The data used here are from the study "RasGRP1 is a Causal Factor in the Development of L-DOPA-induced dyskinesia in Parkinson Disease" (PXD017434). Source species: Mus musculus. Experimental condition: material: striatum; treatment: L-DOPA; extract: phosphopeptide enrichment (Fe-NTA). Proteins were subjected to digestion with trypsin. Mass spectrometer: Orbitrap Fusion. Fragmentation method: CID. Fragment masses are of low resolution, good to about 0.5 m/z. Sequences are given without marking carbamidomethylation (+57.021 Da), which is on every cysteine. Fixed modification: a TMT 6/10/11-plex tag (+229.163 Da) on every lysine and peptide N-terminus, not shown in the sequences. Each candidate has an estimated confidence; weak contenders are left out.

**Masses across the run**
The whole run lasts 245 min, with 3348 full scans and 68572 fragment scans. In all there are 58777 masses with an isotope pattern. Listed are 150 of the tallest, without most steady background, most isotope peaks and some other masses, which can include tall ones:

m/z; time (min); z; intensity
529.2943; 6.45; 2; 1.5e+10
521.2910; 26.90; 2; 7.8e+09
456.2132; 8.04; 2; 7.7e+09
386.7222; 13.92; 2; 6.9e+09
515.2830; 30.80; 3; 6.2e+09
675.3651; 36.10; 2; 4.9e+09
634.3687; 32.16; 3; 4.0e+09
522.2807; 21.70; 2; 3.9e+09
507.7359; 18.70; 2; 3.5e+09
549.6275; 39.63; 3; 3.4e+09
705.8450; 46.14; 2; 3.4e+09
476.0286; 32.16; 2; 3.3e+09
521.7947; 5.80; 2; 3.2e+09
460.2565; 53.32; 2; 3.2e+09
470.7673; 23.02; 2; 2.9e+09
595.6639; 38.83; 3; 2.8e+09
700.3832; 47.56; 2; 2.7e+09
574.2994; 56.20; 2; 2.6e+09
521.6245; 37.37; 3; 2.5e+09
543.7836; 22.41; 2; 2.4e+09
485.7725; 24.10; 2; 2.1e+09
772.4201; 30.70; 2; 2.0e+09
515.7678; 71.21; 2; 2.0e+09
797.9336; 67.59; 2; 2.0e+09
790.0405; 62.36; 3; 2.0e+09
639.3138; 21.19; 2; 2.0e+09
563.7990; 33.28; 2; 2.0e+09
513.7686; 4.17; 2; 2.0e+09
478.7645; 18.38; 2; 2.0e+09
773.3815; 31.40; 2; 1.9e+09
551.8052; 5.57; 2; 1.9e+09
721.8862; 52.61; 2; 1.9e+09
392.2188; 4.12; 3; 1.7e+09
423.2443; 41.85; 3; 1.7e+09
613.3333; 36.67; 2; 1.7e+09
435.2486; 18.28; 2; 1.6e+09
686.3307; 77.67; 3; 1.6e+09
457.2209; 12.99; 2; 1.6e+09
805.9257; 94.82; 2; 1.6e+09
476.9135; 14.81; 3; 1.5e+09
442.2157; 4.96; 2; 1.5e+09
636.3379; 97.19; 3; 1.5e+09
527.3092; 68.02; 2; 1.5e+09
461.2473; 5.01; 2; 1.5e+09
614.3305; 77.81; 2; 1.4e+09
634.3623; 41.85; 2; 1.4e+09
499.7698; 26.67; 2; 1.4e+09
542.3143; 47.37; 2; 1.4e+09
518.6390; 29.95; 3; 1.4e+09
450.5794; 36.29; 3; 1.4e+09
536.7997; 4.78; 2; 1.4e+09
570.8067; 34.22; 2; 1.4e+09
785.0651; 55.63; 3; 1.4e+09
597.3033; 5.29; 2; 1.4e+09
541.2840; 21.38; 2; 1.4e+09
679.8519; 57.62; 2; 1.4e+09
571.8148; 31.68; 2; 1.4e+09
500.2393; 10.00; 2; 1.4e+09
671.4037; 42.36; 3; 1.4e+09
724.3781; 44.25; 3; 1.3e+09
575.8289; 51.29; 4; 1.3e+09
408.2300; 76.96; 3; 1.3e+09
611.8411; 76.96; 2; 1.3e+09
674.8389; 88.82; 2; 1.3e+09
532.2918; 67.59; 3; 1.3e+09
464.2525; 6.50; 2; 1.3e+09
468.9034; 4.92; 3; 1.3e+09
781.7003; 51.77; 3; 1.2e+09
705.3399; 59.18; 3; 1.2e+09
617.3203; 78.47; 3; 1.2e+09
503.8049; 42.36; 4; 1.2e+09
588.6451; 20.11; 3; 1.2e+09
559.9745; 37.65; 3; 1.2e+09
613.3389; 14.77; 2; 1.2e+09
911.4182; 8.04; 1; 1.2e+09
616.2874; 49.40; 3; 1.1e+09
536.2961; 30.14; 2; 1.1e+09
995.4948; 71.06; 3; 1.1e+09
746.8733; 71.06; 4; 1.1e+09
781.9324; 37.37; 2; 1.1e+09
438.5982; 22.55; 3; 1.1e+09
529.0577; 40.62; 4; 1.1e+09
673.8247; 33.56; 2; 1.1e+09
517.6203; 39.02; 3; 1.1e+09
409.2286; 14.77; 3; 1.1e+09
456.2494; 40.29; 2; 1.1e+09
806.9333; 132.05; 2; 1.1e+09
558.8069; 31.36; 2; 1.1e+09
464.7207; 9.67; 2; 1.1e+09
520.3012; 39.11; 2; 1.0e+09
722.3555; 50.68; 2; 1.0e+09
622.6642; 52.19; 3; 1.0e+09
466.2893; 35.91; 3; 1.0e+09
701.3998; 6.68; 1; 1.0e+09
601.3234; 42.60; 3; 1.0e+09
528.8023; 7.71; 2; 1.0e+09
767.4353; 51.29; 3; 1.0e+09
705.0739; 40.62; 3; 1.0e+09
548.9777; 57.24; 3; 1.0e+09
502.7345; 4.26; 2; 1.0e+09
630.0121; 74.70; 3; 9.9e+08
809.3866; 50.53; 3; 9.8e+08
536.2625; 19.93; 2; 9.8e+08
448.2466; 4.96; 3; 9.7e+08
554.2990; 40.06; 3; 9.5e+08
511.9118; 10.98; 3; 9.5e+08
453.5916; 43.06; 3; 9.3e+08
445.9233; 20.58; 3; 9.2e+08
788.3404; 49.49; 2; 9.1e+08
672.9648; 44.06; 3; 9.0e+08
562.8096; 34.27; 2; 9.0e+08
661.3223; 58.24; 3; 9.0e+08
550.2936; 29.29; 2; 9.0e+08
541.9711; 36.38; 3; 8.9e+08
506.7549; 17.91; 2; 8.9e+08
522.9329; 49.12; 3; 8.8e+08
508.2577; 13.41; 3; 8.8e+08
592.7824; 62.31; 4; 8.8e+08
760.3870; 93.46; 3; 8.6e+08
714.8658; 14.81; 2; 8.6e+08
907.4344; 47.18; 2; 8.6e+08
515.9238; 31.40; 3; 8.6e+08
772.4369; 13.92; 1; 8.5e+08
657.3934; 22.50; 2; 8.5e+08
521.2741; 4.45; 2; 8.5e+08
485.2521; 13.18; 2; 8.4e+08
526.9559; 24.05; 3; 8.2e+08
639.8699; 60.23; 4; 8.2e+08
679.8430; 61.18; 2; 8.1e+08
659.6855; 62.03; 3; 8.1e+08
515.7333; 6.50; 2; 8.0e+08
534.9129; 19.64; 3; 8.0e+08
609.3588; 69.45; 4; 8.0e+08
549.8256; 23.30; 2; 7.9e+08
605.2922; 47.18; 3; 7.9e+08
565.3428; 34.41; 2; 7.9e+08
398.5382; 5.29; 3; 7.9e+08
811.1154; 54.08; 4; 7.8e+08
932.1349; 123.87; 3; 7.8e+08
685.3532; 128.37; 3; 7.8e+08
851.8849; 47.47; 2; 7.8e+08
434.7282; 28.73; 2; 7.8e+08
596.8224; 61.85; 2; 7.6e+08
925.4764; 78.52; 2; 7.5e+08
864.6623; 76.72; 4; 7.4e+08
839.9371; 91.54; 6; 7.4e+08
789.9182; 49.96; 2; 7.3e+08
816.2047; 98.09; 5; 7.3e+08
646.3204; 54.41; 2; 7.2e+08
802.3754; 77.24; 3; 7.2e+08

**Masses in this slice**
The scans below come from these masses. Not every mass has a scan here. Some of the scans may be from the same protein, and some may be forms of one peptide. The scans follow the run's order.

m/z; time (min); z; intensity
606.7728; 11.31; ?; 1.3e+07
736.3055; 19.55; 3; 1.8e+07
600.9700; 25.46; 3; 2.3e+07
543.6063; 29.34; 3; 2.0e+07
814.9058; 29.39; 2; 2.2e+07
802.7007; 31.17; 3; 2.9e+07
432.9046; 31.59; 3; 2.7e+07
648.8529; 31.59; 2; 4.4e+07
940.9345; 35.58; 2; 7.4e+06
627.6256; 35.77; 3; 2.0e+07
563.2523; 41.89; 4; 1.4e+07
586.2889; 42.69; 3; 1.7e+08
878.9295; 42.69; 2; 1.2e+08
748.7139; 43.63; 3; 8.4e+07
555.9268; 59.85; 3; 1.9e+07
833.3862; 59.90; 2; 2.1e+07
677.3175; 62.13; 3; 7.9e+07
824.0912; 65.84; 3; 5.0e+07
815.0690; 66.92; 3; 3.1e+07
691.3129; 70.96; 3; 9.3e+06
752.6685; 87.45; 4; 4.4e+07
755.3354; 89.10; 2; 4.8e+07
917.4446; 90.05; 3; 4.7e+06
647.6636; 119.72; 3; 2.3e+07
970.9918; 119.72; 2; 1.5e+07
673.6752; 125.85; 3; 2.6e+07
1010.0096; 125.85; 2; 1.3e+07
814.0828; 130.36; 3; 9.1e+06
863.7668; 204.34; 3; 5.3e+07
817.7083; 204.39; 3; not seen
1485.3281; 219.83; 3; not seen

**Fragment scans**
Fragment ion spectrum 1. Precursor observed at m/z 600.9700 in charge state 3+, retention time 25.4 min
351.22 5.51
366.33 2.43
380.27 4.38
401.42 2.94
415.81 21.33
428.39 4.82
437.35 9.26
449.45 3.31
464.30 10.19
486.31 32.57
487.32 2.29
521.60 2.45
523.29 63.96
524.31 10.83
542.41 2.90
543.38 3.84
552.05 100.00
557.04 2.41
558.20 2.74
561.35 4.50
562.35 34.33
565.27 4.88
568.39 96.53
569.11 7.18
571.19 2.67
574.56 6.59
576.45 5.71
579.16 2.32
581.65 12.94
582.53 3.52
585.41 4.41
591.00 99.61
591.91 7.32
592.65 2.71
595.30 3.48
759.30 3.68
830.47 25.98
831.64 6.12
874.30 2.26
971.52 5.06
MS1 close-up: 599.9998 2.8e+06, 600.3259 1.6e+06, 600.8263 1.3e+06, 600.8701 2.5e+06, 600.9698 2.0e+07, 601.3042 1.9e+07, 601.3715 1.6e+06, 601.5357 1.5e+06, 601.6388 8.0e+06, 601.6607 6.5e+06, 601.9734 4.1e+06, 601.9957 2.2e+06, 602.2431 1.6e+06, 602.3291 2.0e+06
Proposed peptide: RGSSAAAPPSS[Phospho]PPPGR
Estimated probability: 85%
From: Serine/threonine-protein kinase 32C (Stk32c, Q8QZV4)
Peak annotations:
415.81  b7^2
437.35  y9-98^2
464.30  b8^2
486.31  y9^2
523.29  y5
524.31  y5+i
568.39  p-98^3
591.00  b11-98^2
830.47  b7
831.64  b7+i
874.30  y8
971.52  y9

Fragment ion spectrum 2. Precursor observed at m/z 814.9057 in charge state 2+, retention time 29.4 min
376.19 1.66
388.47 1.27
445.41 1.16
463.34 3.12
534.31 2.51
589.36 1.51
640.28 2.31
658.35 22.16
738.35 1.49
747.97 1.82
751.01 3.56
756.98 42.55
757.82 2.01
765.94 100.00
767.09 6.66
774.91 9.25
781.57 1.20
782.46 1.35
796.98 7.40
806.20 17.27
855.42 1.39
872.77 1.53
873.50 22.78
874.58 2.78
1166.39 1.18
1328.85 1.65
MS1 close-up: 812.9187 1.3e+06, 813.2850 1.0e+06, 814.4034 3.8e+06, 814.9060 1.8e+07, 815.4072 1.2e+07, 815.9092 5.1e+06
Proposed peptide: ASGGSS[Phospho]PNQASK
Estimated probability: 95%
From: Synapsin-3 (Syn3, Q8JZP2)
Peak annotations:
463.34  y2
534.31  y3
589.36  b5
658.35  b6-98
738.35  b6-18
765.94  p-98^2
806.20  p-18^2
873.50  y6
874.58  y6+i

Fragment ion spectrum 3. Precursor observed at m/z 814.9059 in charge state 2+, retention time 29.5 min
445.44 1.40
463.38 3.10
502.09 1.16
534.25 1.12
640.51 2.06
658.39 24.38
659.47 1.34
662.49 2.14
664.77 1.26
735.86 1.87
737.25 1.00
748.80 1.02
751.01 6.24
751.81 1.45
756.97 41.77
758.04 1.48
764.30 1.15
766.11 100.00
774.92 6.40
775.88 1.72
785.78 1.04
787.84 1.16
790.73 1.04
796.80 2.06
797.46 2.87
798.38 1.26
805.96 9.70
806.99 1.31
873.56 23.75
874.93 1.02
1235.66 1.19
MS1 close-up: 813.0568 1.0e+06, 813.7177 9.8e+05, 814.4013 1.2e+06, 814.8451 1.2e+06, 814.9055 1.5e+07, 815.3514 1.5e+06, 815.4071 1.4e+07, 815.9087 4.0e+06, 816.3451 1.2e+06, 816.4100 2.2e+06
Proposed peptide: ASGGSS[Phospho]PNQASK
Estimated probability: 80%
Not ruled out: ASGGS[Phospho]SPNQASK, 20%
The doubt is over which residue is modified.
From: Synapsin-3 (Syn3, Q8JZP2)
Peak annotations (first sequence):
463.38  y2
658.39  b6-98
659.47  b6-98+i
662.49  y4
766.11  p-98^2
805.96  p-18^2
873.56  y6

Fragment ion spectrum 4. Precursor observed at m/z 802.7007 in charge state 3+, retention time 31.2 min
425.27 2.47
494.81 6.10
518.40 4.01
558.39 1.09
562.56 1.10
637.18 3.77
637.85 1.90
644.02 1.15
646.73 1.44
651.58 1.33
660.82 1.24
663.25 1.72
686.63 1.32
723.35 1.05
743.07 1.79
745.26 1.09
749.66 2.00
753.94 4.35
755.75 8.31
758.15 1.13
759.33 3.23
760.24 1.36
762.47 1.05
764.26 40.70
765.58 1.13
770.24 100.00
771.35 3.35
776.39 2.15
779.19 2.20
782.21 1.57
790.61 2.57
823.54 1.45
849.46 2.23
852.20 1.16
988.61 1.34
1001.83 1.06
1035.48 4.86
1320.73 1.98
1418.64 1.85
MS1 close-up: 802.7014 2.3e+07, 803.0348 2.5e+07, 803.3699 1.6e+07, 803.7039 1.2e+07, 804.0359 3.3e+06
Proposed peptide: REEQTDTS[Phospho]DGESVTHHIR
Estimated probability: 50%
Not ruled out: REEQTDT[Phospho]SDGESVTHHIR, 40%
The doubt is over which residue is modified.
From: Guanine nucleotide-binding protein-like 1 (Gnl1, P36916)
Peak annotations (first sequence):
425.27  y3
494.81  b6^2
518.40  y9^2
637.18  b9-98^2
770.24  p-98^3
779.19  b11^2
849.46  y7
1035.48  y9
1418.64  y12

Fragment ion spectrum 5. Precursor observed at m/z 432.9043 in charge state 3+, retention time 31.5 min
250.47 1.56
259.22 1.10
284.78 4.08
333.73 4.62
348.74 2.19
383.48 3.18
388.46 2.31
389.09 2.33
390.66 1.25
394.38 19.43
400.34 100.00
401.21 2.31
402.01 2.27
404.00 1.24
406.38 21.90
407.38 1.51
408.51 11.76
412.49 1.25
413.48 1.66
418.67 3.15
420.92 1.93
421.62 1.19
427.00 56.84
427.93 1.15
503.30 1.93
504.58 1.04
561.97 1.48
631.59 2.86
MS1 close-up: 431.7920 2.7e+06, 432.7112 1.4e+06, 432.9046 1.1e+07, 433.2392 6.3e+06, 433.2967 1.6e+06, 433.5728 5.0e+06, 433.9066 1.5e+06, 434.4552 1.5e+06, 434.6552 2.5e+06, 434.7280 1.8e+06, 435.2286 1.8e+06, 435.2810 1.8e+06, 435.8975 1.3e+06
Proposed peptide: IRS[Phospho]QTNLR
Estimated probability: 99%
From: Isoform 2 of MAP/microtubule affinity-regulating kinase 4 (Mark4, Q8CIP4-2)
Peak annotations:
284.78  b3-98^2
333.73  b3^2
348.74  b4-98^2
400.34  p-98^3
427.00  p-18^3

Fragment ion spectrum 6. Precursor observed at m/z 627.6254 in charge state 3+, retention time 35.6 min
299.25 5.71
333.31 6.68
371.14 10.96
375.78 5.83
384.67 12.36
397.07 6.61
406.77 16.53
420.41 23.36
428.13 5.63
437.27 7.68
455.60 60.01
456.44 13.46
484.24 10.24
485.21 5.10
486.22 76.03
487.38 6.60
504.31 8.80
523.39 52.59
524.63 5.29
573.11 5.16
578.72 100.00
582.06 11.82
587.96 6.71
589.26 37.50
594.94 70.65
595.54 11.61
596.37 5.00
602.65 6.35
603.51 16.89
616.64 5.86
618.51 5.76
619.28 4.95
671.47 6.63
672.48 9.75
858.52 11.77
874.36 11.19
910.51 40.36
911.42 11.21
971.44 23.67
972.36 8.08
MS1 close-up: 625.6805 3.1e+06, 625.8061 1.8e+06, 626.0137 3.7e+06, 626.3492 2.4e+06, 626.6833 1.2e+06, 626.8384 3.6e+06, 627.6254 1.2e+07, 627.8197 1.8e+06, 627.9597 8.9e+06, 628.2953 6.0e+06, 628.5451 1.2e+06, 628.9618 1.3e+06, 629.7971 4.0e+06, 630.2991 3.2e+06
Proposed peptide: RGSS[Phospho]AAAPPSS[Phospho]PPPGR
Estimated probability: 45%
Not ruled out: RGS[Phospho]SAAAPPSS[Phospho]PPPGR, 40%
The doubt is over which residue is modified.
From: Serine/threonine-protein kinase 32C (Stk32c, Q8QZV4)
Peak annotations (first sequence):
371.14  b6-98^2
384.67  b5^2
406.77  b7-98^2
420.41  b6^2
437.27  y9-98^2
455.60  b8-98^2 or b7^2
486.22  y9^2
523.39  y5
594.94  p-98^3
874.36  y8
910.51  b7
911.42  b7+i
971.44  y9
972.36  y9+i

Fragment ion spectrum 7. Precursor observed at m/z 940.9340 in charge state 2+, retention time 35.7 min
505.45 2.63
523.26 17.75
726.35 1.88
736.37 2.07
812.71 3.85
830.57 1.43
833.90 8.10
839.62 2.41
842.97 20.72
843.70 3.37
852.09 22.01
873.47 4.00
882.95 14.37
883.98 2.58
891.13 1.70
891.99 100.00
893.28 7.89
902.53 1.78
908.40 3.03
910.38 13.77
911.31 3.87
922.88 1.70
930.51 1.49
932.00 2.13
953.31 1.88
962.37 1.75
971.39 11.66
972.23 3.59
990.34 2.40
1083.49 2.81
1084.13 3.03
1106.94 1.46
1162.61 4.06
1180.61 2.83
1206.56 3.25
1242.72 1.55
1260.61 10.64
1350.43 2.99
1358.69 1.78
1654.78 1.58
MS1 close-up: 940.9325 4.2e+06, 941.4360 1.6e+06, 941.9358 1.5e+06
Proposed peptide: RGSS[Phospho]AAAPPSS[Phospho]PPPGR
Estimated probability: 30%
Not ruled out: RGS[Phospho]SAAAPPSS[Phospho]PPPGR, 25%
The doubt is over which residue is modified.
From: Serine/threonine-protein kinase 32C (Stk32c, Q8QZV4), if the peptide is right
Peak annotations (first sequence):
505.45  y5-18
523.26  y5
873.47  y9-98
891.99  p-98^2
893.28  b7-17
910.38  b7
911.31  b7+i
932.00  p-18^2
971.39  y9
972.23  y9+i
990.34  b8-17
1260.61  b11-98

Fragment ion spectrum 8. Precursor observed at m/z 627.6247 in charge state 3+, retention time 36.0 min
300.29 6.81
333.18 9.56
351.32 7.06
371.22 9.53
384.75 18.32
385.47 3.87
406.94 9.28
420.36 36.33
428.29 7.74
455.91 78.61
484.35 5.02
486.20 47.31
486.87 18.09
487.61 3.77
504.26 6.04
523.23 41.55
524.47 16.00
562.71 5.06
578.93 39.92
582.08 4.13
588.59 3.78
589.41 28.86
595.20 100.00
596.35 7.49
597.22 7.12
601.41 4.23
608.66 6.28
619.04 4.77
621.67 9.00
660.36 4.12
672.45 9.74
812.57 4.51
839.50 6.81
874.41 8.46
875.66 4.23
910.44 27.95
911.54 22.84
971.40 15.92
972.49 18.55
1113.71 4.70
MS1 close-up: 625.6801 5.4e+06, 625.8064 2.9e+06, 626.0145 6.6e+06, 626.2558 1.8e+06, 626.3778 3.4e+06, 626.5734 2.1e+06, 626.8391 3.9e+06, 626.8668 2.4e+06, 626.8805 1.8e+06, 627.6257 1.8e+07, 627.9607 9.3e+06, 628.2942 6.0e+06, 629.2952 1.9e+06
Proposed peptide: RGS[Phospho]SAAAPPSS[Phospho]PPPGR
Estimated probability: 45%
Not ruled out: RGSS[Phospho]AAAPPSS[Phospho]PPPGR, 45%
The doubt is over which residue is modified.
From: Serine/threonine-protein kinase 32C (Stk32c, Q8QZV4)
Peak annotations (first sequence):
300.29  b4-98^2
371.22  b6-98^2
384.75  b5^2
406.94  b7-98^2
420.36  b6^2
455.91  b7^2
486.20  y9^2
523.23  y5
595.20  p-98^3
621.67  p-18^3
812.57  b7-98
839.50  b6
874.41  y8
910.44  b7
971.40  y9

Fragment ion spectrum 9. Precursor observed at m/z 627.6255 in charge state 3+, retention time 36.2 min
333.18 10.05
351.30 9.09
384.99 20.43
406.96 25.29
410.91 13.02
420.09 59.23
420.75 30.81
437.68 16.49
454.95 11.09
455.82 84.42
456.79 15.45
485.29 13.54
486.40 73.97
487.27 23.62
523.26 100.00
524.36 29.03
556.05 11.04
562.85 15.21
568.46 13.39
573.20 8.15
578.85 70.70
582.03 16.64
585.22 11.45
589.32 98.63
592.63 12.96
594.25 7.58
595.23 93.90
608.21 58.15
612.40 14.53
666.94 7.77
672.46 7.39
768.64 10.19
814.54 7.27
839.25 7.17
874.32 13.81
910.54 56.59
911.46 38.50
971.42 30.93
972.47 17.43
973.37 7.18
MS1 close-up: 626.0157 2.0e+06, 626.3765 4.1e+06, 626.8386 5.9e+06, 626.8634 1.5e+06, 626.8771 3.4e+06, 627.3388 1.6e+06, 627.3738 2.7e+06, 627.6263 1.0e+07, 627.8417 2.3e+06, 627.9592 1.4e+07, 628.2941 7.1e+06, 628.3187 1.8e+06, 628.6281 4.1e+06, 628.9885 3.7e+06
Proposed peptide: RGSS[Phospho]AAAPPSS[Phospho]PPPGR
Estimated probability: 45%
Not ruled out: RGS[Phospho]SAAAPPSS[Phospho]PPPGR, 40%
The doubt is over which residue is modified.
From: Serine/threonine-protein kinase 32C (Stk32c, Q8QZV4)
Peak annotations (first sequence):
384.99  b5^2
406.96  b7-98^2
420.09  b6^2
437.68  y8^2
486.40  y9^2
523.26  y5
524.36  y5+i
592.63  y12^2
595.23  p-98^3
672.46  y6-18
839.25  b6
874.32  y8
910.54  b7
911.46  b7+i
971.42  y9
972.47  y9+i

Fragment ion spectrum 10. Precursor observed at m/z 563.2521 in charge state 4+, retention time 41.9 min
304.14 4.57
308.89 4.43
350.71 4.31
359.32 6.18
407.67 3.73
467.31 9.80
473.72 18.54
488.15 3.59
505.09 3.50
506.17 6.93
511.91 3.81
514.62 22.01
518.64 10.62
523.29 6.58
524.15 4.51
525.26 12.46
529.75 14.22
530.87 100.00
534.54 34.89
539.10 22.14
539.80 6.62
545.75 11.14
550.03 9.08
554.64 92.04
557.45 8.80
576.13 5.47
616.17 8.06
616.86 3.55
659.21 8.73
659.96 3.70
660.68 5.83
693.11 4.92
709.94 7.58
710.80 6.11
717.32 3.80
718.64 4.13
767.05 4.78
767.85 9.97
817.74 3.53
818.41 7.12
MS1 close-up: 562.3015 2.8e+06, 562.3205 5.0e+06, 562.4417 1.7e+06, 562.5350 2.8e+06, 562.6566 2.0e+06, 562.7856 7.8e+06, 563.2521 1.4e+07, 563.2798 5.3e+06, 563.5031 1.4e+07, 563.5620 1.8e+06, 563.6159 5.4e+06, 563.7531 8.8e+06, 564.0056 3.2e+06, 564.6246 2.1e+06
Proposed peptide: EEQTDTSDGESVT[Phospho]HHIR
Estimated probability: 35%
Not ruled out: EEQTDTSDGES[Phospho]VTHHIR, 35%; EEQTDTS[Phospho]DGESVTHHIR, 20%
The doubt is over which residue is modified.
From: Guanine nucleotide-binding protein-like 1 (Gnl1, P36916)
Peak annotations (first sequence):
467.31  b6^2
473.72  y12^3
488.15  b2
529.75  y8^2
539.10  p-98^4
545.75  y14^3
616.17  b3 or y10^2
659.21  y11^2
709.94  y12^2
717.32  b4

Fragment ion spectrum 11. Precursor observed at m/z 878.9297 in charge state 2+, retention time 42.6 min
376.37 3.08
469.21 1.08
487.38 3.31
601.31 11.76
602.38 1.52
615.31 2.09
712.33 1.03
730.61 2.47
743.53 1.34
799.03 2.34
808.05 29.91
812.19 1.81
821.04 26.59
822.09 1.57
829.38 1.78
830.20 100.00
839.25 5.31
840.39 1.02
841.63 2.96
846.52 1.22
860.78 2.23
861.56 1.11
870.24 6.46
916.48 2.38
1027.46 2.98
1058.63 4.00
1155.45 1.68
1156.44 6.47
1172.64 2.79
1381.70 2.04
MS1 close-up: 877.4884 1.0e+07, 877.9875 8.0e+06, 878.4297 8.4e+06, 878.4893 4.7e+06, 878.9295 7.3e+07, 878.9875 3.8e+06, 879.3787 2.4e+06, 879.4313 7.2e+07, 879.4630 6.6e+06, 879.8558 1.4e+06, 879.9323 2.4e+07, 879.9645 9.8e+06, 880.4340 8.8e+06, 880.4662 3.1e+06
Proposed peptide: STS[Phospho]QQGEEPQK
Estimated probability: 45%
Not ruled out: S[Phospho]TSQQGEEPQK, 35%; ST[Phospho]SQQGEEPQK, 20%
The doubt is over which residue is modified.
From: Synapsin-3 (Syn3, Q8JZP2)
Peak annotations (first sequence):
376.37  y1
601.31  y3
602.38  y3+i
615.31  b4-98
730.61  y4
743.53  b5-98
830.20  p-98^2
916.48  y6
1027.46  b7
1058.63  b8-98
1155.45  b9-98
1156.44  b8
1172.64  y8
1381.70  b10

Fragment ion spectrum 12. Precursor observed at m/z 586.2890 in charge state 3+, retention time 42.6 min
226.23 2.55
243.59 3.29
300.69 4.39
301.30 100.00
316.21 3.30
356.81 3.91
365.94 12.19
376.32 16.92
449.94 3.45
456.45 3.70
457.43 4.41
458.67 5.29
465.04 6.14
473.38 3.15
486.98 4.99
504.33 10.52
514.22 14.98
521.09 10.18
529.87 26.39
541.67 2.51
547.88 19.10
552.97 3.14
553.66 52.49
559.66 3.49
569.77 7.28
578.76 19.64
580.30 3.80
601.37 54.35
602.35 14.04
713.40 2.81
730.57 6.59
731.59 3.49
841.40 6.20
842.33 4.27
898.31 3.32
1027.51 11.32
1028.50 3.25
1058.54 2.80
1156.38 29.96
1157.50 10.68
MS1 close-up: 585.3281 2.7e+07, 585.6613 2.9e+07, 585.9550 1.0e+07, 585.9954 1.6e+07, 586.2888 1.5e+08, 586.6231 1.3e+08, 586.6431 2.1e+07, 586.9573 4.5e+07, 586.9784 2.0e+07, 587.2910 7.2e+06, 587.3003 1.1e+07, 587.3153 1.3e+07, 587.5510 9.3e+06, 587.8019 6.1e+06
Proposed peptide: STS[Phospho]QQGEEPQK
Estimated probability: 35%
Not ruled out: S[Phospho]TSQQGEEPQK, 35%; ST[Phospho]SQQGEEPQK, 30%
The doubt is over which residue is modified.
From: Synapsin-3 (Syn3, Q8JZP2)
Peak annotations (first sequence):
301.30  y3^2
365.94  y4^2
376.32  y1
458.67  y6^2
504.33  y2
514.22  b7^2
529.87  b8-98^2
553.66  p-98^3
569.77  b8-18^2
578.76  b8^2
580.30  p-18^3
601.37  y3
602.35  y3+i
730.57  y4
731.59  y4+i
841.40  b5
842.33  b5+i
898.31  b6
1027.51  b7
1028.50  b7+i
1058.54  b8-98
1156.38  b8
1157.50  b8+i

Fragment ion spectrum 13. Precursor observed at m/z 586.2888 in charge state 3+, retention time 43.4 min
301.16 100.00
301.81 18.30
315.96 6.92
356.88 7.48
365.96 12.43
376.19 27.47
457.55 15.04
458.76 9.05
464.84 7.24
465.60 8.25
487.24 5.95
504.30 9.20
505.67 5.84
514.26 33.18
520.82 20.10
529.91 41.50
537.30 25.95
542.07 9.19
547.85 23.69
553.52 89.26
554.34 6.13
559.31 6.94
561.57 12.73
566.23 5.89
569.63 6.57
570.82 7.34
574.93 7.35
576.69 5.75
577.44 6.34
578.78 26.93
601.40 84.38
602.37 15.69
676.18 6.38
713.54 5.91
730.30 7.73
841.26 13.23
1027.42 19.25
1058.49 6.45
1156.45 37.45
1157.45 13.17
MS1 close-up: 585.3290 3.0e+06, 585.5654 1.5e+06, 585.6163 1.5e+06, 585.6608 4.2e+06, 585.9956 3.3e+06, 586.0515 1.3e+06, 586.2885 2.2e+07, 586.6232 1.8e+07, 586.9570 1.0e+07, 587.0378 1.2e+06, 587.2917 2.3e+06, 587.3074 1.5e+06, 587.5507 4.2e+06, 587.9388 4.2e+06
Proposed peptide: STS[Phospho]QQGEEPQK
Estimated probability: 40%
Not ruled out: ST[Phospho]SQQGEEPQK, 35%; S[Phospho]TSQQGEEPQK, 25%
The doubt is over which residue is modified.
From: Synapsin-3 (Syn3, Q8JZP2)
Peak annotations (first sequence):
301.16  y3^2
365.96  y4^2
376.19  y1
465.60  b7-98^2
504.30  y2
514.26  b7^2
529.91  b8-98^2
553.52  p-98^3
569.63  b8-18^2
601.40  y3
602.37  y3+i
730.30  y4
841.26  b5
1027.42  b7
1058.49  b8-98
1156.45  b8
1157.45  b8+i

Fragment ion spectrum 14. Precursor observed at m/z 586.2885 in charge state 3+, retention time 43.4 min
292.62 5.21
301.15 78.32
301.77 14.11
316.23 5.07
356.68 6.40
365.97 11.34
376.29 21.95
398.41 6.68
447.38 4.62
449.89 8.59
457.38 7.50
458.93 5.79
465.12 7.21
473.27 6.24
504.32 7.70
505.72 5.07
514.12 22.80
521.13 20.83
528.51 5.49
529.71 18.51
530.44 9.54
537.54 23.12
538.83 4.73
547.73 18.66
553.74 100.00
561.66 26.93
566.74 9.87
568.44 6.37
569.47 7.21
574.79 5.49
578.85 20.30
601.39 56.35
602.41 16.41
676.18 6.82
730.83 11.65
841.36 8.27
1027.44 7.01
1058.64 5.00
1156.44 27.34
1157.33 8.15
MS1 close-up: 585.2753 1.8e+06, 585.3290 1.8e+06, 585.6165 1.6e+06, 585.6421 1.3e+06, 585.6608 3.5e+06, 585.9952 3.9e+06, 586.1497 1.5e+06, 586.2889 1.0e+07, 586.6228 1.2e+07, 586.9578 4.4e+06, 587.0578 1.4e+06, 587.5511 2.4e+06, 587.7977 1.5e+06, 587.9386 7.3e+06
Proposed peptide: STS[Phospho]QQGEEPQK
Estimated probability: 45%
Not ruled out: S[Phospho]TSQQGEEPQK, 30%; ST[Phospho]SQQGEEPQK, 25%
The doubt is over which residue is modified.
From: Synapsin-3 (Syn3, Q8JZP2)
Peak annotations (first sequence):
301.15  y3^2
365.97  y4^2
376.29  y1
449.89  b6^2 or y6-18^2
458.93  y6^2
465.12  b7-98^2
504.32  y2
514.12  b7^2 or y7-18^2
529.71  b8-98^2
553.74  p-98^3
578.85  b8^2
601.39  y3
602.41  y3+i
841.36  b5
1027.44  b7
1058.64  b8-98
1156.44  b8
1157.33  b8+i

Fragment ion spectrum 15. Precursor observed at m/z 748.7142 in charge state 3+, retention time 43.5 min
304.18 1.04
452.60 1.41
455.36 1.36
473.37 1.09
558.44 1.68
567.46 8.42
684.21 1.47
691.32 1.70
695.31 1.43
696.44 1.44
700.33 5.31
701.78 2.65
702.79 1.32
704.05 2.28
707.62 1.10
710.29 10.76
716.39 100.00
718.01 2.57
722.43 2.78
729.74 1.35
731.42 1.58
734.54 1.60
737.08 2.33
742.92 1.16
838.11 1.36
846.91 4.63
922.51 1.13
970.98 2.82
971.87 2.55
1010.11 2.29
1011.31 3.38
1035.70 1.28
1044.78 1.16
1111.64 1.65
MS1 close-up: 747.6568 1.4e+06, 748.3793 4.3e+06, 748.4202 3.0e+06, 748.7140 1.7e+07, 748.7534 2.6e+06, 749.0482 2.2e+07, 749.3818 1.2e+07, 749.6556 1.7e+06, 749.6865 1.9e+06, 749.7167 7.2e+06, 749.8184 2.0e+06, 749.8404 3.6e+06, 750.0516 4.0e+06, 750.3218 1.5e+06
Proposed peptide: RS[Phospho]PTSTGDTELKEER
Estimated probability: 50%
Not ruled out: RSPTS[Phospho]TGDTELKEER, 20%; RSPT[Phospho]STGDTELKEER, 10%; RSPTST[Phospho]GDTELKEER, 5%
The doubt is over which residue is modified.
From: Isoform 2 of MAP/microtubule affinity-regulating kinase 4 (Mark4, Q8CIP4-2) (or a close relative)
Peak annotations (first sequence):
567.46  y7^2
704.05  y10^2
716.39  p-98^3
846.91  y13^2
970.98  b13^2

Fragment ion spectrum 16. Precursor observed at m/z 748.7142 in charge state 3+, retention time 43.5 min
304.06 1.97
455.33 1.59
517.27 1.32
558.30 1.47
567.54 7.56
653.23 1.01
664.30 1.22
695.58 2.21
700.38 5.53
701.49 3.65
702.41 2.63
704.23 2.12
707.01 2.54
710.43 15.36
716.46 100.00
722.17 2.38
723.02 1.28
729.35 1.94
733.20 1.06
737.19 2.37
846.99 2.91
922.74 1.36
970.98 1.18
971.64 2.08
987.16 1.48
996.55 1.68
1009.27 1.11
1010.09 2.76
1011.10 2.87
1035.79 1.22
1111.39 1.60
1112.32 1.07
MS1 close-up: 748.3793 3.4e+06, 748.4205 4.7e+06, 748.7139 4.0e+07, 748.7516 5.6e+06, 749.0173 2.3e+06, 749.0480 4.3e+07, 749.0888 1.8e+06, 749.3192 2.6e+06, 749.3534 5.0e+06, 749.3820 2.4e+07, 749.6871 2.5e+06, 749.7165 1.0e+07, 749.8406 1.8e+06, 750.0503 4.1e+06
Proposed peptide: RS[Phospho]PTSTGDTELKEER
Estimated probability: 80%
Not ruled out: RSPTS[Phospho]TGDTELKEER, 10%; RSPT[Phospho]STGDTELKEER, 5%
The doubt is over which residue is modified.
From: Isoform 2 of MAP/microtubule affinity-regulating kinase 4 (Mark4, Q8CIP4-2) (or a close relative)
Peak annotations (first sequence):
567.54  y7^2
704.23  y10^2
716.46  p-98^3
1111.39  b8
1112.32  b8+i

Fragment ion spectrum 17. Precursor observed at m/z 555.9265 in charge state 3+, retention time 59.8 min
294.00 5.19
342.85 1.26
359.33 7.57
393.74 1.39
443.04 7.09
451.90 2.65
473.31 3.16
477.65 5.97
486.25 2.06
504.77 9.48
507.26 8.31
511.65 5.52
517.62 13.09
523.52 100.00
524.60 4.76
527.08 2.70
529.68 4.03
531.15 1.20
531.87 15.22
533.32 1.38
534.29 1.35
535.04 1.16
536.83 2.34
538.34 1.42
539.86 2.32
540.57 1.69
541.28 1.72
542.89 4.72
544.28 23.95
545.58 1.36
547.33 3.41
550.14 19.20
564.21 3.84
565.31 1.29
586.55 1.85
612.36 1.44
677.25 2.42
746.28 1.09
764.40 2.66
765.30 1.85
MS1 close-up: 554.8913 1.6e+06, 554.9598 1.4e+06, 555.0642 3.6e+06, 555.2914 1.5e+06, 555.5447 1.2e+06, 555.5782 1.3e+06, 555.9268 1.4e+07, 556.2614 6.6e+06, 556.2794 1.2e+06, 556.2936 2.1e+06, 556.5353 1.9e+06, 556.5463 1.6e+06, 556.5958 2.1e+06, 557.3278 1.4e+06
Proposed peptide: RMS[Phospho]MSSISSGSAR
Estimated probability: 90%
Not ruled out: RMSMS[Phospho]SISSGSAR, 5%
The doubt is over which residue is modified.
From: Serine/threonine-protein kinase 32C (Stk32c, Q8QZV4)
Peak annotations (first sequence):
294.00  b3-98^2
359.33  b4-98^2
451.90  b5^2
517.62  b2
523.52  p-98^3
550.14  p-18^3
564.21  y6
565.31  y6+i
677.25  y7
764.40  y8

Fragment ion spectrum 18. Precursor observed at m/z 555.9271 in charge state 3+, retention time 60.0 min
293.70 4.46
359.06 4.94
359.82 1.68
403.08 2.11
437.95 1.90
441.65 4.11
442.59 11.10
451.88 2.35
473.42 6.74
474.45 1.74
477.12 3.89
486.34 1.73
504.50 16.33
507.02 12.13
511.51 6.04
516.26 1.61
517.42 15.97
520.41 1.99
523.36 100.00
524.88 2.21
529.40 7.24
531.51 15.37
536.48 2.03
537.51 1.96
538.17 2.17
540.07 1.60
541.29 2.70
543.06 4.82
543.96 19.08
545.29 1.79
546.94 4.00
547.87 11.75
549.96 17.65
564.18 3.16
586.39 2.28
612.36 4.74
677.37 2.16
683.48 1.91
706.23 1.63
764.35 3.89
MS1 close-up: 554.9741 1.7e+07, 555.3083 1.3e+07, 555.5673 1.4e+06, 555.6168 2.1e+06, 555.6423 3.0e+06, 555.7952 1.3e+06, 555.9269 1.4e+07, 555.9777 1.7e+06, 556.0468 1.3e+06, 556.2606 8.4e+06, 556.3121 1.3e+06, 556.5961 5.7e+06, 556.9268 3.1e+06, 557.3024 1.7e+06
Same precursor as scan 17 and at about the same time. Shared peaks include scan 17's b2, y6, y7 and y8.
Proposed peptide: RMS[Phospho]MSSISSGSAR
Estimated probability: 95%
From: Serine/threonine-protein kinase 32C (Stk32c, Q8QZV4)
Peak annotations:
293.70  b3-98^2
359.06  b4-98^2
477.12  y5
517.42  b2
523.36  p-98^3
549.96  p-18^3
564.18  y6
677.37  y7
764.35  y8

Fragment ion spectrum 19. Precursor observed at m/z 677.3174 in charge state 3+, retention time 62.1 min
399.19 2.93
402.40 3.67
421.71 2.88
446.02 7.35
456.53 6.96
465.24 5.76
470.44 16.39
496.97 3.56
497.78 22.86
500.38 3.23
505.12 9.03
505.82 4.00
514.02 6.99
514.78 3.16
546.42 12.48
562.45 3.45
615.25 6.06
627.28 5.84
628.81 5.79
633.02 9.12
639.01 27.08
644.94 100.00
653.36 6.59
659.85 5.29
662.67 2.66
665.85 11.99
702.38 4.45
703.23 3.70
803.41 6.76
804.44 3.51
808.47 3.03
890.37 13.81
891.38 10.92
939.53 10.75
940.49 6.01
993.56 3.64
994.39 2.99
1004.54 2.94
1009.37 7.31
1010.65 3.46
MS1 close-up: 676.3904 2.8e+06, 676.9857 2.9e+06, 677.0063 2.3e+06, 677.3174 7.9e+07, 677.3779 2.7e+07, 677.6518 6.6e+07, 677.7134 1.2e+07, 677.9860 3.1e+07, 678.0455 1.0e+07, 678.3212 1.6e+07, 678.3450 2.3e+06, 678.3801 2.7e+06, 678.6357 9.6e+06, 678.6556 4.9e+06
Proposed peptide: S[Phospho]QSLTNSLSTSDTSHR
Estimated probability: 50%
Not ruled out: SQS[Phospho]LTNSLSTSDTSHR, 40%
The doubt is over which residue is modified.
From: Synapsin-3 (Syn3, Q8JZP2)
Peak annotations (first sequence):
399.19  y3
500.38  y4
615.25  y5
644.94  p-98^3
653.36  y12^2
702.38  y6
803.41  y7
804.44  y7+i
890.37  y8

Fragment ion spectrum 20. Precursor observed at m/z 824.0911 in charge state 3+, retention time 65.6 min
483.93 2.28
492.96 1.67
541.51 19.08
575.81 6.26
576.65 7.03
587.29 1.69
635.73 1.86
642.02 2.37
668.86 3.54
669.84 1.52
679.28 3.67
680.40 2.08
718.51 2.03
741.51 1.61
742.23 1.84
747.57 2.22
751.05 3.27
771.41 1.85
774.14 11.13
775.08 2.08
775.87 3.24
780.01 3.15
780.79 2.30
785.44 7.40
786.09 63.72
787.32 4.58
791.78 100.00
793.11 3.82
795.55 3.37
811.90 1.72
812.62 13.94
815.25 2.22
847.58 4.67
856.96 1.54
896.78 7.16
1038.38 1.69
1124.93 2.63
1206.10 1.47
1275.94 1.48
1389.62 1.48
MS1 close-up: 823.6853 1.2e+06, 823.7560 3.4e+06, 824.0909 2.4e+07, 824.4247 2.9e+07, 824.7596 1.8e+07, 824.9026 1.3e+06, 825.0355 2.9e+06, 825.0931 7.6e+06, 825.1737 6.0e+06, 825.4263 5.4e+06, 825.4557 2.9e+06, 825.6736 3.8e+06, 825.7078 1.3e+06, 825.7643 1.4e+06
Proposed peptide: no reliable match

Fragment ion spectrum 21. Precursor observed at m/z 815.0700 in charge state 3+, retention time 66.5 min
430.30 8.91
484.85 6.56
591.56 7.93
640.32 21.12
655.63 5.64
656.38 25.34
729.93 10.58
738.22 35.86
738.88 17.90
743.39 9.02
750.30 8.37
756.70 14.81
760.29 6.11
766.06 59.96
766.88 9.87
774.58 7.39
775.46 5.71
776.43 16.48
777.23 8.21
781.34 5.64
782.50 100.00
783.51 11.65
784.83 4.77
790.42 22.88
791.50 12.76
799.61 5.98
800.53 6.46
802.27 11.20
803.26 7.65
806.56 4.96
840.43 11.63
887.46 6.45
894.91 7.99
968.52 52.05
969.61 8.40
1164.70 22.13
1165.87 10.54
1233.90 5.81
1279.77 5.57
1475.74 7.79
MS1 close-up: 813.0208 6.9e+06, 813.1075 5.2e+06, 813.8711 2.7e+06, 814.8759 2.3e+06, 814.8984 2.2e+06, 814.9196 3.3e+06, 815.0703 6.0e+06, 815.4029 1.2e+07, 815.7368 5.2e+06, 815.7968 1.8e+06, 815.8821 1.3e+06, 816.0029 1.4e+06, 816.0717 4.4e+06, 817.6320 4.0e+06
Proposed peptide: LSPQGQQPVS[Phospho]PQSGSPQQQR
Estimated probability: 80%
Not ruled out: LSPQGQQPVSPQSGS[Phospho]PQQQR, 10%; LSPQGQQPVSPQS[Phospho]GSPQQQR, 5%
The doubt is over which residue is modified.
From: Synapsin-3 (Syn3, Q8JZP2)
Peak annotations (first sequence):
430.30  b2
484.85  b7^2
591.56  y11-98^2
640.32  y11^2
656.38  y5
738.22  y13^2
743.39  y6
782.50  p-98^3
800.53  y7
802.27  y14^2 or b14-98^2
840.43  b6
887.46  y8
968.52  b7
969.61  b7+i
1164.70  b9
1165.87  b9+i
1475.74  y13

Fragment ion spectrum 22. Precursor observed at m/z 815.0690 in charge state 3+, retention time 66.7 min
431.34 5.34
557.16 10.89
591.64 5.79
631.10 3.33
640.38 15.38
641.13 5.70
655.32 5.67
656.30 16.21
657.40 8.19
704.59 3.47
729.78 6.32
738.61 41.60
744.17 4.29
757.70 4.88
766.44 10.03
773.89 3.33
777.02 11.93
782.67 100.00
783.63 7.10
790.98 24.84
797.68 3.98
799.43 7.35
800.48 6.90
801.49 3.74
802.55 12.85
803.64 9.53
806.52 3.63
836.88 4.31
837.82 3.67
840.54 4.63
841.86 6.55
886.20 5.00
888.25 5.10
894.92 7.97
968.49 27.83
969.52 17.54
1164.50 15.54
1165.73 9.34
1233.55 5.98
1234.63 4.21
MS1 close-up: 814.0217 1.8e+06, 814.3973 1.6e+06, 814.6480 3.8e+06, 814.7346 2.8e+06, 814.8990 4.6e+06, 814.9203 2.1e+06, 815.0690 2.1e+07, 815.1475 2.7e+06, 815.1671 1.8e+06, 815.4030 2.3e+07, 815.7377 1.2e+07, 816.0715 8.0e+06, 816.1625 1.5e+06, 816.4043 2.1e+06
Proposed peptide: LSPQGQQPVS[Phospho]PQSGSPQQQR
Estimated probability: 65%
Not ruled out: LSPQGQQPVSPQSGS[Phospho]PQQQR, 10%; LSPQGQQPVSPQS[Phospho]GSPQQQR, 10%
The doubt is over which residue is modified.
From: Synapsin-3 (Syn3, Q8JZP2)
Peak annotations (first sequence):
431.34  y3
557.16  y10^2
640.38  y11^2
655.32  b4
656.30  y5
657.40  y5+i
738.61  y13^2
782.67  p-98^3
802.55  y14^2
840.54  b6
841.86  b14-18^2
968.49  b7
969.52  b7+i
1164.50  b9
1233.55  b10-98
1234.63  b10-98+i

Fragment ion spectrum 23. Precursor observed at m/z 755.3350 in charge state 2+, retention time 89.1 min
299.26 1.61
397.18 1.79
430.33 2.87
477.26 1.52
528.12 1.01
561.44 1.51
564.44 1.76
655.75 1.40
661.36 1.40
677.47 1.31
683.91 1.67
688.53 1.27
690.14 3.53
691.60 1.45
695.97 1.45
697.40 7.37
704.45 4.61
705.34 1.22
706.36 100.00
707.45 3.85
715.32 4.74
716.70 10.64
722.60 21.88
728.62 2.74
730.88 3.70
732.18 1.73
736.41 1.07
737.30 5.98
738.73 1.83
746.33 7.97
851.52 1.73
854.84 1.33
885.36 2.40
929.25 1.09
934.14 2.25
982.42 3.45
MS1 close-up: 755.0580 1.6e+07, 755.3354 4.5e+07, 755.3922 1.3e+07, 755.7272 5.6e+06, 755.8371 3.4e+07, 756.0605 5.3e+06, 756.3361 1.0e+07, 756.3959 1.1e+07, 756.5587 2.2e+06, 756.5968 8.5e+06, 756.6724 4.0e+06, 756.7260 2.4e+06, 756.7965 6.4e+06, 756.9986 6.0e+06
Proposed peptide: MS[Phospho]MSSISSGSAR
Estimated probability: 99%
From: Serine/threonine-protein kinase 32C (Stk32c, Q8QZV4)
Peak annotations:
430.33  b2-98
561.44  b3-98
706.36  p-98^2
982.42  y10

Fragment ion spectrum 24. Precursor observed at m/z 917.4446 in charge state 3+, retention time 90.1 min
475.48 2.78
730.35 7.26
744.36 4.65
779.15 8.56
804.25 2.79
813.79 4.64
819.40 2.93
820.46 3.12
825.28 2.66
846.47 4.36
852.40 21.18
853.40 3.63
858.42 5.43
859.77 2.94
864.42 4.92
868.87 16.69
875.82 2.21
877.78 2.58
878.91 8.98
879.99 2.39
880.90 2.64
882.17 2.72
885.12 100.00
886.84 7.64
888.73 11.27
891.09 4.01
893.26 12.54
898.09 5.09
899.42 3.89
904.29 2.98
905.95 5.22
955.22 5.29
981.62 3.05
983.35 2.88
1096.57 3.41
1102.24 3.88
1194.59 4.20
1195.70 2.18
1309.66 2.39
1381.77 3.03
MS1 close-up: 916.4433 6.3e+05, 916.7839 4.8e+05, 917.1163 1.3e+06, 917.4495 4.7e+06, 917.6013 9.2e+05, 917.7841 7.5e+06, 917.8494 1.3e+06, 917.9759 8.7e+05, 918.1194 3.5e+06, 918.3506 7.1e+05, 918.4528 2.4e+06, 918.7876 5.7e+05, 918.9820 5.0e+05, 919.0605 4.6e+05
Proposed peptide: no reliable match

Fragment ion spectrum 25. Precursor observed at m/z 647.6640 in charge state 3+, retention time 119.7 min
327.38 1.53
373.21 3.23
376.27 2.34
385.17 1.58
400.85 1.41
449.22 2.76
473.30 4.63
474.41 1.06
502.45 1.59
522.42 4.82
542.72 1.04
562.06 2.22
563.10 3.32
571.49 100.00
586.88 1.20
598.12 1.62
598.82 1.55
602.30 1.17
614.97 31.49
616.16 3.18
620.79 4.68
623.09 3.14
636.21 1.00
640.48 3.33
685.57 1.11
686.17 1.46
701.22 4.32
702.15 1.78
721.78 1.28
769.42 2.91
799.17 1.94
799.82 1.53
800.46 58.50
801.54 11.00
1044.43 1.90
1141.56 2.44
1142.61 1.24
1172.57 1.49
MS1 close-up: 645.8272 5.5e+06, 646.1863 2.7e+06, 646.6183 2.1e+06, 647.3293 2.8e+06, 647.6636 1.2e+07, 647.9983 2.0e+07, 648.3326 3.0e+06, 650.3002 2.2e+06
Proposed peptide: EQDVVPFQES[Phospho]PK
Estimated probability: 99%
From: SH3 and multiple ankyrin repeat domains protein 1 (Shank1, D3YZU1)
Peak annotations:
376.27  y1
473.30  y2
474.41  y2+i
522.42  y7-98^2
571.49  y7^2
602.30  b3
614.97  p-98^3
620.79  y8^2
640.48  y3
701.22  b4
702.15  b4+i
769.42  y4
800.46  b5
801.54  b5+i
1141.56  y7
1142.61  y8-98
1172.57  b8

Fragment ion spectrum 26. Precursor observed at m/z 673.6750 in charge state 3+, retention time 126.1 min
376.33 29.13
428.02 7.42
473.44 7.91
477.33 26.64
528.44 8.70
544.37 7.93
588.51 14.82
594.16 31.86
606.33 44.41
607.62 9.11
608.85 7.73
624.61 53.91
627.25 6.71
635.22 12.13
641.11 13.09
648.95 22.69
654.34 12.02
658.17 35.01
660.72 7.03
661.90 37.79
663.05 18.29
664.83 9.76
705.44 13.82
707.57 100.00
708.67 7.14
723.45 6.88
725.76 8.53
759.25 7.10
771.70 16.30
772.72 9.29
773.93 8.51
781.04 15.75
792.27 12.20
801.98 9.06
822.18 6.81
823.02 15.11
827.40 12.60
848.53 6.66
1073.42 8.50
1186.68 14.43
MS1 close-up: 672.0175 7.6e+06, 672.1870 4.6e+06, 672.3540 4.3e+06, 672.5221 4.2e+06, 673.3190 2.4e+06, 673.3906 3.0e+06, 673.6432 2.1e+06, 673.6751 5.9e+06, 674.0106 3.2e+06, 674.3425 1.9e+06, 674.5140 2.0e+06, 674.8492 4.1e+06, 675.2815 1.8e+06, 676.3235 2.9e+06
Proposed peptide: MET[Phospho]SVSEIQVETK
Estimated probability: 90%
From: A-kinase anchor protein 5 (Akap5, D3YVF0)
Peak annotations:
376.33  y1
477.33  y2
528.44  b7-18^2
594.16  b8^2
606.33  y3
641.11  p-98^3
648.95  b9-18^2
658.17  b9^2 or b10-98^2
705.44  y4
707.57  b10^2
771.70  b11^2
781.04  y12-98^2
1073.42  b7
1186.68  b8

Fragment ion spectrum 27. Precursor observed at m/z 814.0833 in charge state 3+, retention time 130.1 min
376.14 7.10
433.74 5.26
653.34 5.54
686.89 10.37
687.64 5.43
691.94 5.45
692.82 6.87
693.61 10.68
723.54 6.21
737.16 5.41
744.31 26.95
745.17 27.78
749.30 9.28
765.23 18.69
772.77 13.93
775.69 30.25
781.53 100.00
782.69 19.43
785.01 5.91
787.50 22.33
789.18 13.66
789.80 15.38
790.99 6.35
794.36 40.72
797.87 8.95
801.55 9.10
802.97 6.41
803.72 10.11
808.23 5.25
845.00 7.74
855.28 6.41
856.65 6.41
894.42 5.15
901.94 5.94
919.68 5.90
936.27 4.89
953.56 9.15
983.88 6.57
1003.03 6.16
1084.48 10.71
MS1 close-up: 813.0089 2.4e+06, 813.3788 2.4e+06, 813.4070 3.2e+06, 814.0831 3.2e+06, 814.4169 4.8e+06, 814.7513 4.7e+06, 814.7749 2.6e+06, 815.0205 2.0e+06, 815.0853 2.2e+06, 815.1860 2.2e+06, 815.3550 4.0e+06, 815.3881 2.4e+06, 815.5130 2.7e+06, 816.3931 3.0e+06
Proposed peptide: S[Phospho]IGAAEDDRPYLAPPAMK
Estimated probability: 90%
From: SH3 and multiple ankyrin repeat domains protein 1 (Shank1, D3YZU1)
Peak annotations:
686.89  y10^2
744.31  y11^2
772.77  y5
781.53  p-98^3
901.94  y14^2
953.56  b7

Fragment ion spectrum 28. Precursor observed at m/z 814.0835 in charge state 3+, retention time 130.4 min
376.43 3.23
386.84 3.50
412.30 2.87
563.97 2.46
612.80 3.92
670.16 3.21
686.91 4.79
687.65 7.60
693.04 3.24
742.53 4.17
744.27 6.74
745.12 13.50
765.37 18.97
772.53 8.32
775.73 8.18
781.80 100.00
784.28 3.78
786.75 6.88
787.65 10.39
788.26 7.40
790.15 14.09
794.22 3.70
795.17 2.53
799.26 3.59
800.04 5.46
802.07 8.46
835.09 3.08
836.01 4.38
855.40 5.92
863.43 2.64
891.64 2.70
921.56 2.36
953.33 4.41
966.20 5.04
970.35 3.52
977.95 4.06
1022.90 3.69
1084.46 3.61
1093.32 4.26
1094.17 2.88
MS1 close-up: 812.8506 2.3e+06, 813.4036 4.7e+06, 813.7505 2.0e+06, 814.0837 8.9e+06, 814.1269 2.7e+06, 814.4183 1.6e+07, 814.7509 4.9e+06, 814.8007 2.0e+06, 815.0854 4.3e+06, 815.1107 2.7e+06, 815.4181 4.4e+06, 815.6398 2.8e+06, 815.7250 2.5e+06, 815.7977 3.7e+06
Same precursor as scan 27 and at about the same time. The peaks in common include scan 27's b7, y5 and y10^2.
Proposed peptide: S[Phospho]IGAAEDDRPYLAPPAMK
Estimated probability: 99%
From: SH3 and multiple ankyrin repeat domains protein 1 (Shank1, D3YZU1)
Peak annotations:
376.43  y1
412.30  b2-98
563.97  b9-98^2
686.91  y10^2
772.53  y5
781.80  p-98^3
802.07  y12^2
855.40  b7-98
953.33  b7
966.20  y16^2
970.35  b8-98

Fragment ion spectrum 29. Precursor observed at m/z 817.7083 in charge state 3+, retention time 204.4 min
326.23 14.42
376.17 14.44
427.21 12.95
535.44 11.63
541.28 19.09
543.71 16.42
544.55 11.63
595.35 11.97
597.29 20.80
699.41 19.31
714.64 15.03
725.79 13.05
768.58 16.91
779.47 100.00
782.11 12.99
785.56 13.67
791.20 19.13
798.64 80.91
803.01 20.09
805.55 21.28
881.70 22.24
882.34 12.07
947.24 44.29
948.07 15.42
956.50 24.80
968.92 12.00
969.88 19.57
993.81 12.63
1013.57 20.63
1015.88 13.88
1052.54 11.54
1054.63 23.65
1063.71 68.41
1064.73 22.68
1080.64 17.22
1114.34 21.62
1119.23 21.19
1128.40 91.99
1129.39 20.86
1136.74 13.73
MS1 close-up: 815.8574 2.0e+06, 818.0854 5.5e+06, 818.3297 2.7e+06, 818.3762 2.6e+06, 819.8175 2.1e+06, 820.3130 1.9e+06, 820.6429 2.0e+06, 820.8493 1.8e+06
Proposed peptide: NLIEGFNS[Phospho]PGQETTLNTFC
Estimated probability: 60%
From: MAP7 domain-containing protein 2 (Map7d2, A2AG50), if the peptide is right
Peak annotations:
326.23  y2
427.21  y3
541.28  y4
699.41  b4
798.64  b12^2
947.24  b15-18^2
1063.71  b17^2
1128.40  b18-18^2

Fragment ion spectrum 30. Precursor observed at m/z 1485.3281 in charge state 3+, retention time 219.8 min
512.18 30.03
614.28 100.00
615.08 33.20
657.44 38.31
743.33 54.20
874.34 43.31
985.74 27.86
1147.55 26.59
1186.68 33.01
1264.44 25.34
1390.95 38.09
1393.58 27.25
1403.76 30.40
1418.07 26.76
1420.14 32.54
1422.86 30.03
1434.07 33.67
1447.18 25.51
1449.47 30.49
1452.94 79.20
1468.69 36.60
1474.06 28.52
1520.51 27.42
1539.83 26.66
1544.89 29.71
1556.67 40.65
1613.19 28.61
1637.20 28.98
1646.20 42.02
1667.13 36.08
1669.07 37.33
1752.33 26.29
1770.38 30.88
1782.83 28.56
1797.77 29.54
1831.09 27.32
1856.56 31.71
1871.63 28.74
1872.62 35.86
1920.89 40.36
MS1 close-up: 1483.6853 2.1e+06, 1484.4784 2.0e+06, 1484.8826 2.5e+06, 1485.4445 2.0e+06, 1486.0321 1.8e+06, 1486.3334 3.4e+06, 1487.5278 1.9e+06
Proposed peptide: DVAGASWGNVS[Phospho]GEEEEEEDGPAVLVEQLTDSAMEPTGPSR
Estimated probability: 50%
Not ruled out: DVAGAS[Phospho]WGNVSGEEEEEEDGPAVLVEQLTDSAMEPTGPSR, 30%; DVAGASWGNVSGEEEEEEDGPAVLVEQLT[Phospho]DSAMEPTGPSR, 10%
The doubt is over which residue is modified.
From: Guanine nucleotide-binding protein-like 1 (Gnl1, P36916)
Peak annotations (first sequence):
614.28  y6
615.08  y6+i
743.33  y7
874.34  y8
1147.55  y11
1186.68  b10
1264.44  y24^2
1393.58  y26^2 or b12-17
1434.07  b26-98^2
1452.94  p-98^3
1474.06  b26-18^2
1539.83  b13
1797.77  b15
1831.09  y17
1856.56  b33^2
1871.63  b34-98^2
1920.89  b34^2

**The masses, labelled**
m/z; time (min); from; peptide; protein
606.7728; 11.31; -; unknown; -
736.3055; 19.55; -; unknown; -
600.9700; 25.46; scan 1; RGSSAAAPPSS[Phospho]PPPGR; Stk32c
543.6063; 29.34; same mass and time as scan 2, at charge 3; ASGGSS[Phospho]PNQASK; Syn3
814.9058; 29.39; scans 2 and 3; ASGGSS[Phospho]PNQASK; Syn3
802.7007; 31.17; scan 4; REEQTDTS[Phospho]DGESVTHHIR (site uncertain); Gnl1
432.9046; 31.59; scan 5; IRS[Phospho]QTNLR; Mark4
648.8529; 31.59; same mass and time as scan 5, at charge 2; IRS[Phospho]QTNLR; Mark4
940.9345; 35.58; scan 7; RGSS[Phospho]AAAPPSS[Phospho]PPPGR (only a guess); Stk32c, if the peptide is right
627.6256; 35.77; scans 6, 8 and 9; RGSS[Phospho]AAAPPSS[Phospho]PPPGR (site uncertain); Stk32c
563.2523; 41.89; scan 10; EEQTDTSDGESVT[Phospho]HHIR (site uncertain); Gnl1
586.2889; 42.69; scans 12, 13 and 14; STS[Phospho]QQGEEPQK (site uncertain); Syn3
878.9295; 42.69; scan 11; STS[Phospho]QQGEEPQK (site uncertain); Syn3
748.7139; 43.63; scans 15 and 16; RS[Phospho]PTSTGDTELKEER (site uncertain); Mark4 (or a close relative)
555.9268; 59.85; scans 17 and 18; RMS[Phospho]MSSISSGSAR; Stk32c
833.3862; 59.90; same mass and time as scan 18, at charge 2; RMS[Phospho]MSSISSGSAR; Stk32c
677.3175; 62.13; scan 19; S[Phospho]QSLTNSLSTSDTSHR (site uncertain); Syn3
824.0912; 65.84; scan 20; unknown; -
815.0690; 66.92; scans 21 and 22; LSPQGQQPVS[Phospho]PQSGSPQQQR (site uncertain); Syn3
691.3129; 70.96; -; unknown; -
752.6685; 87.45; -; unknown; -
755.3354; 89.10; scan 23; MS[Phospho]MSSISSGSAR; Stk32c
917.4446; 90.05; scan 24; unknown; -
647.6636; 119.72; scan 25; EQDVVPFQES[Phospho]PK; Shank1
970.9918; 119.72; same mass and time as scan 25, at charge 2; EQDVVPFQES[Phospho]PK; Shank1
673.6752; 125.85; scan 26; MET[Phospho]SVSEIQVETK; Akap5
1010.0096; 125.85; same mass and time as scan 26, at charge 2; MET[Phospho]SVSEIQVETK; Akap5
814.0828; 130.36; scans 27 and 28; S[Phospho]IGAAEDDRPYLAPPAMK; Shank1
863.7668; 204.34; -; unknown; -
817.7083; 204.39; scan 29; NLIEGFNS[Phospho]PGQETTLNTFC (uncertain); Map7d2, if the peptide is right
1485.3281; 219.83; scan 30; DVAGASWGNVS[Phospho]GEEEEEEDGPAVLVEQLTDSAMEPTGPSR (site uncertain); Gnl1

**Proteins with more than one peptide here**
- Scans 1, 6, 8, 9, 17, 18 and 23: 3 peptides of Serine/threonine-protein kinase 32C (Stk32c, Q8QZV4). These scans cover residues 8-23 and 67-79 of its 488 residues. Scan 7 may belong here too.
- Scans 2, 3, 11, 12, 13, 14, 19, 21 and 22: 4 peptides of Synapsin-3 (Syn3, Q8JZP2). These scans cover residues 460-479, 489-500, 517-527 and 538-553 of its 579 residues.
- Scans 4, 10 and 30: 3 peptides of Guanine nucleotide-binding protein-like 1 (Gnl1, P36916). These scans cover residues 44-61 and 314-353 of its 607 residues.
- Scans 5, 15 and 16: 2 peptides of Isoform 2 of MAP/microtubule affinity-regulating kinase 4 (Mark4, Q8CIP4-2). These scans cover residues 437-451 and 652-659 of its 688 residues. 1 of the peptides could also come from a close relative.
- Scans 25, 27 and 28: 2 peptides of SH3 and multiple ankyrin repeat domains protein 1 (Shank1, D3YZU1). These scans cover residues 404-415 and 898-915 of its 2167 residues.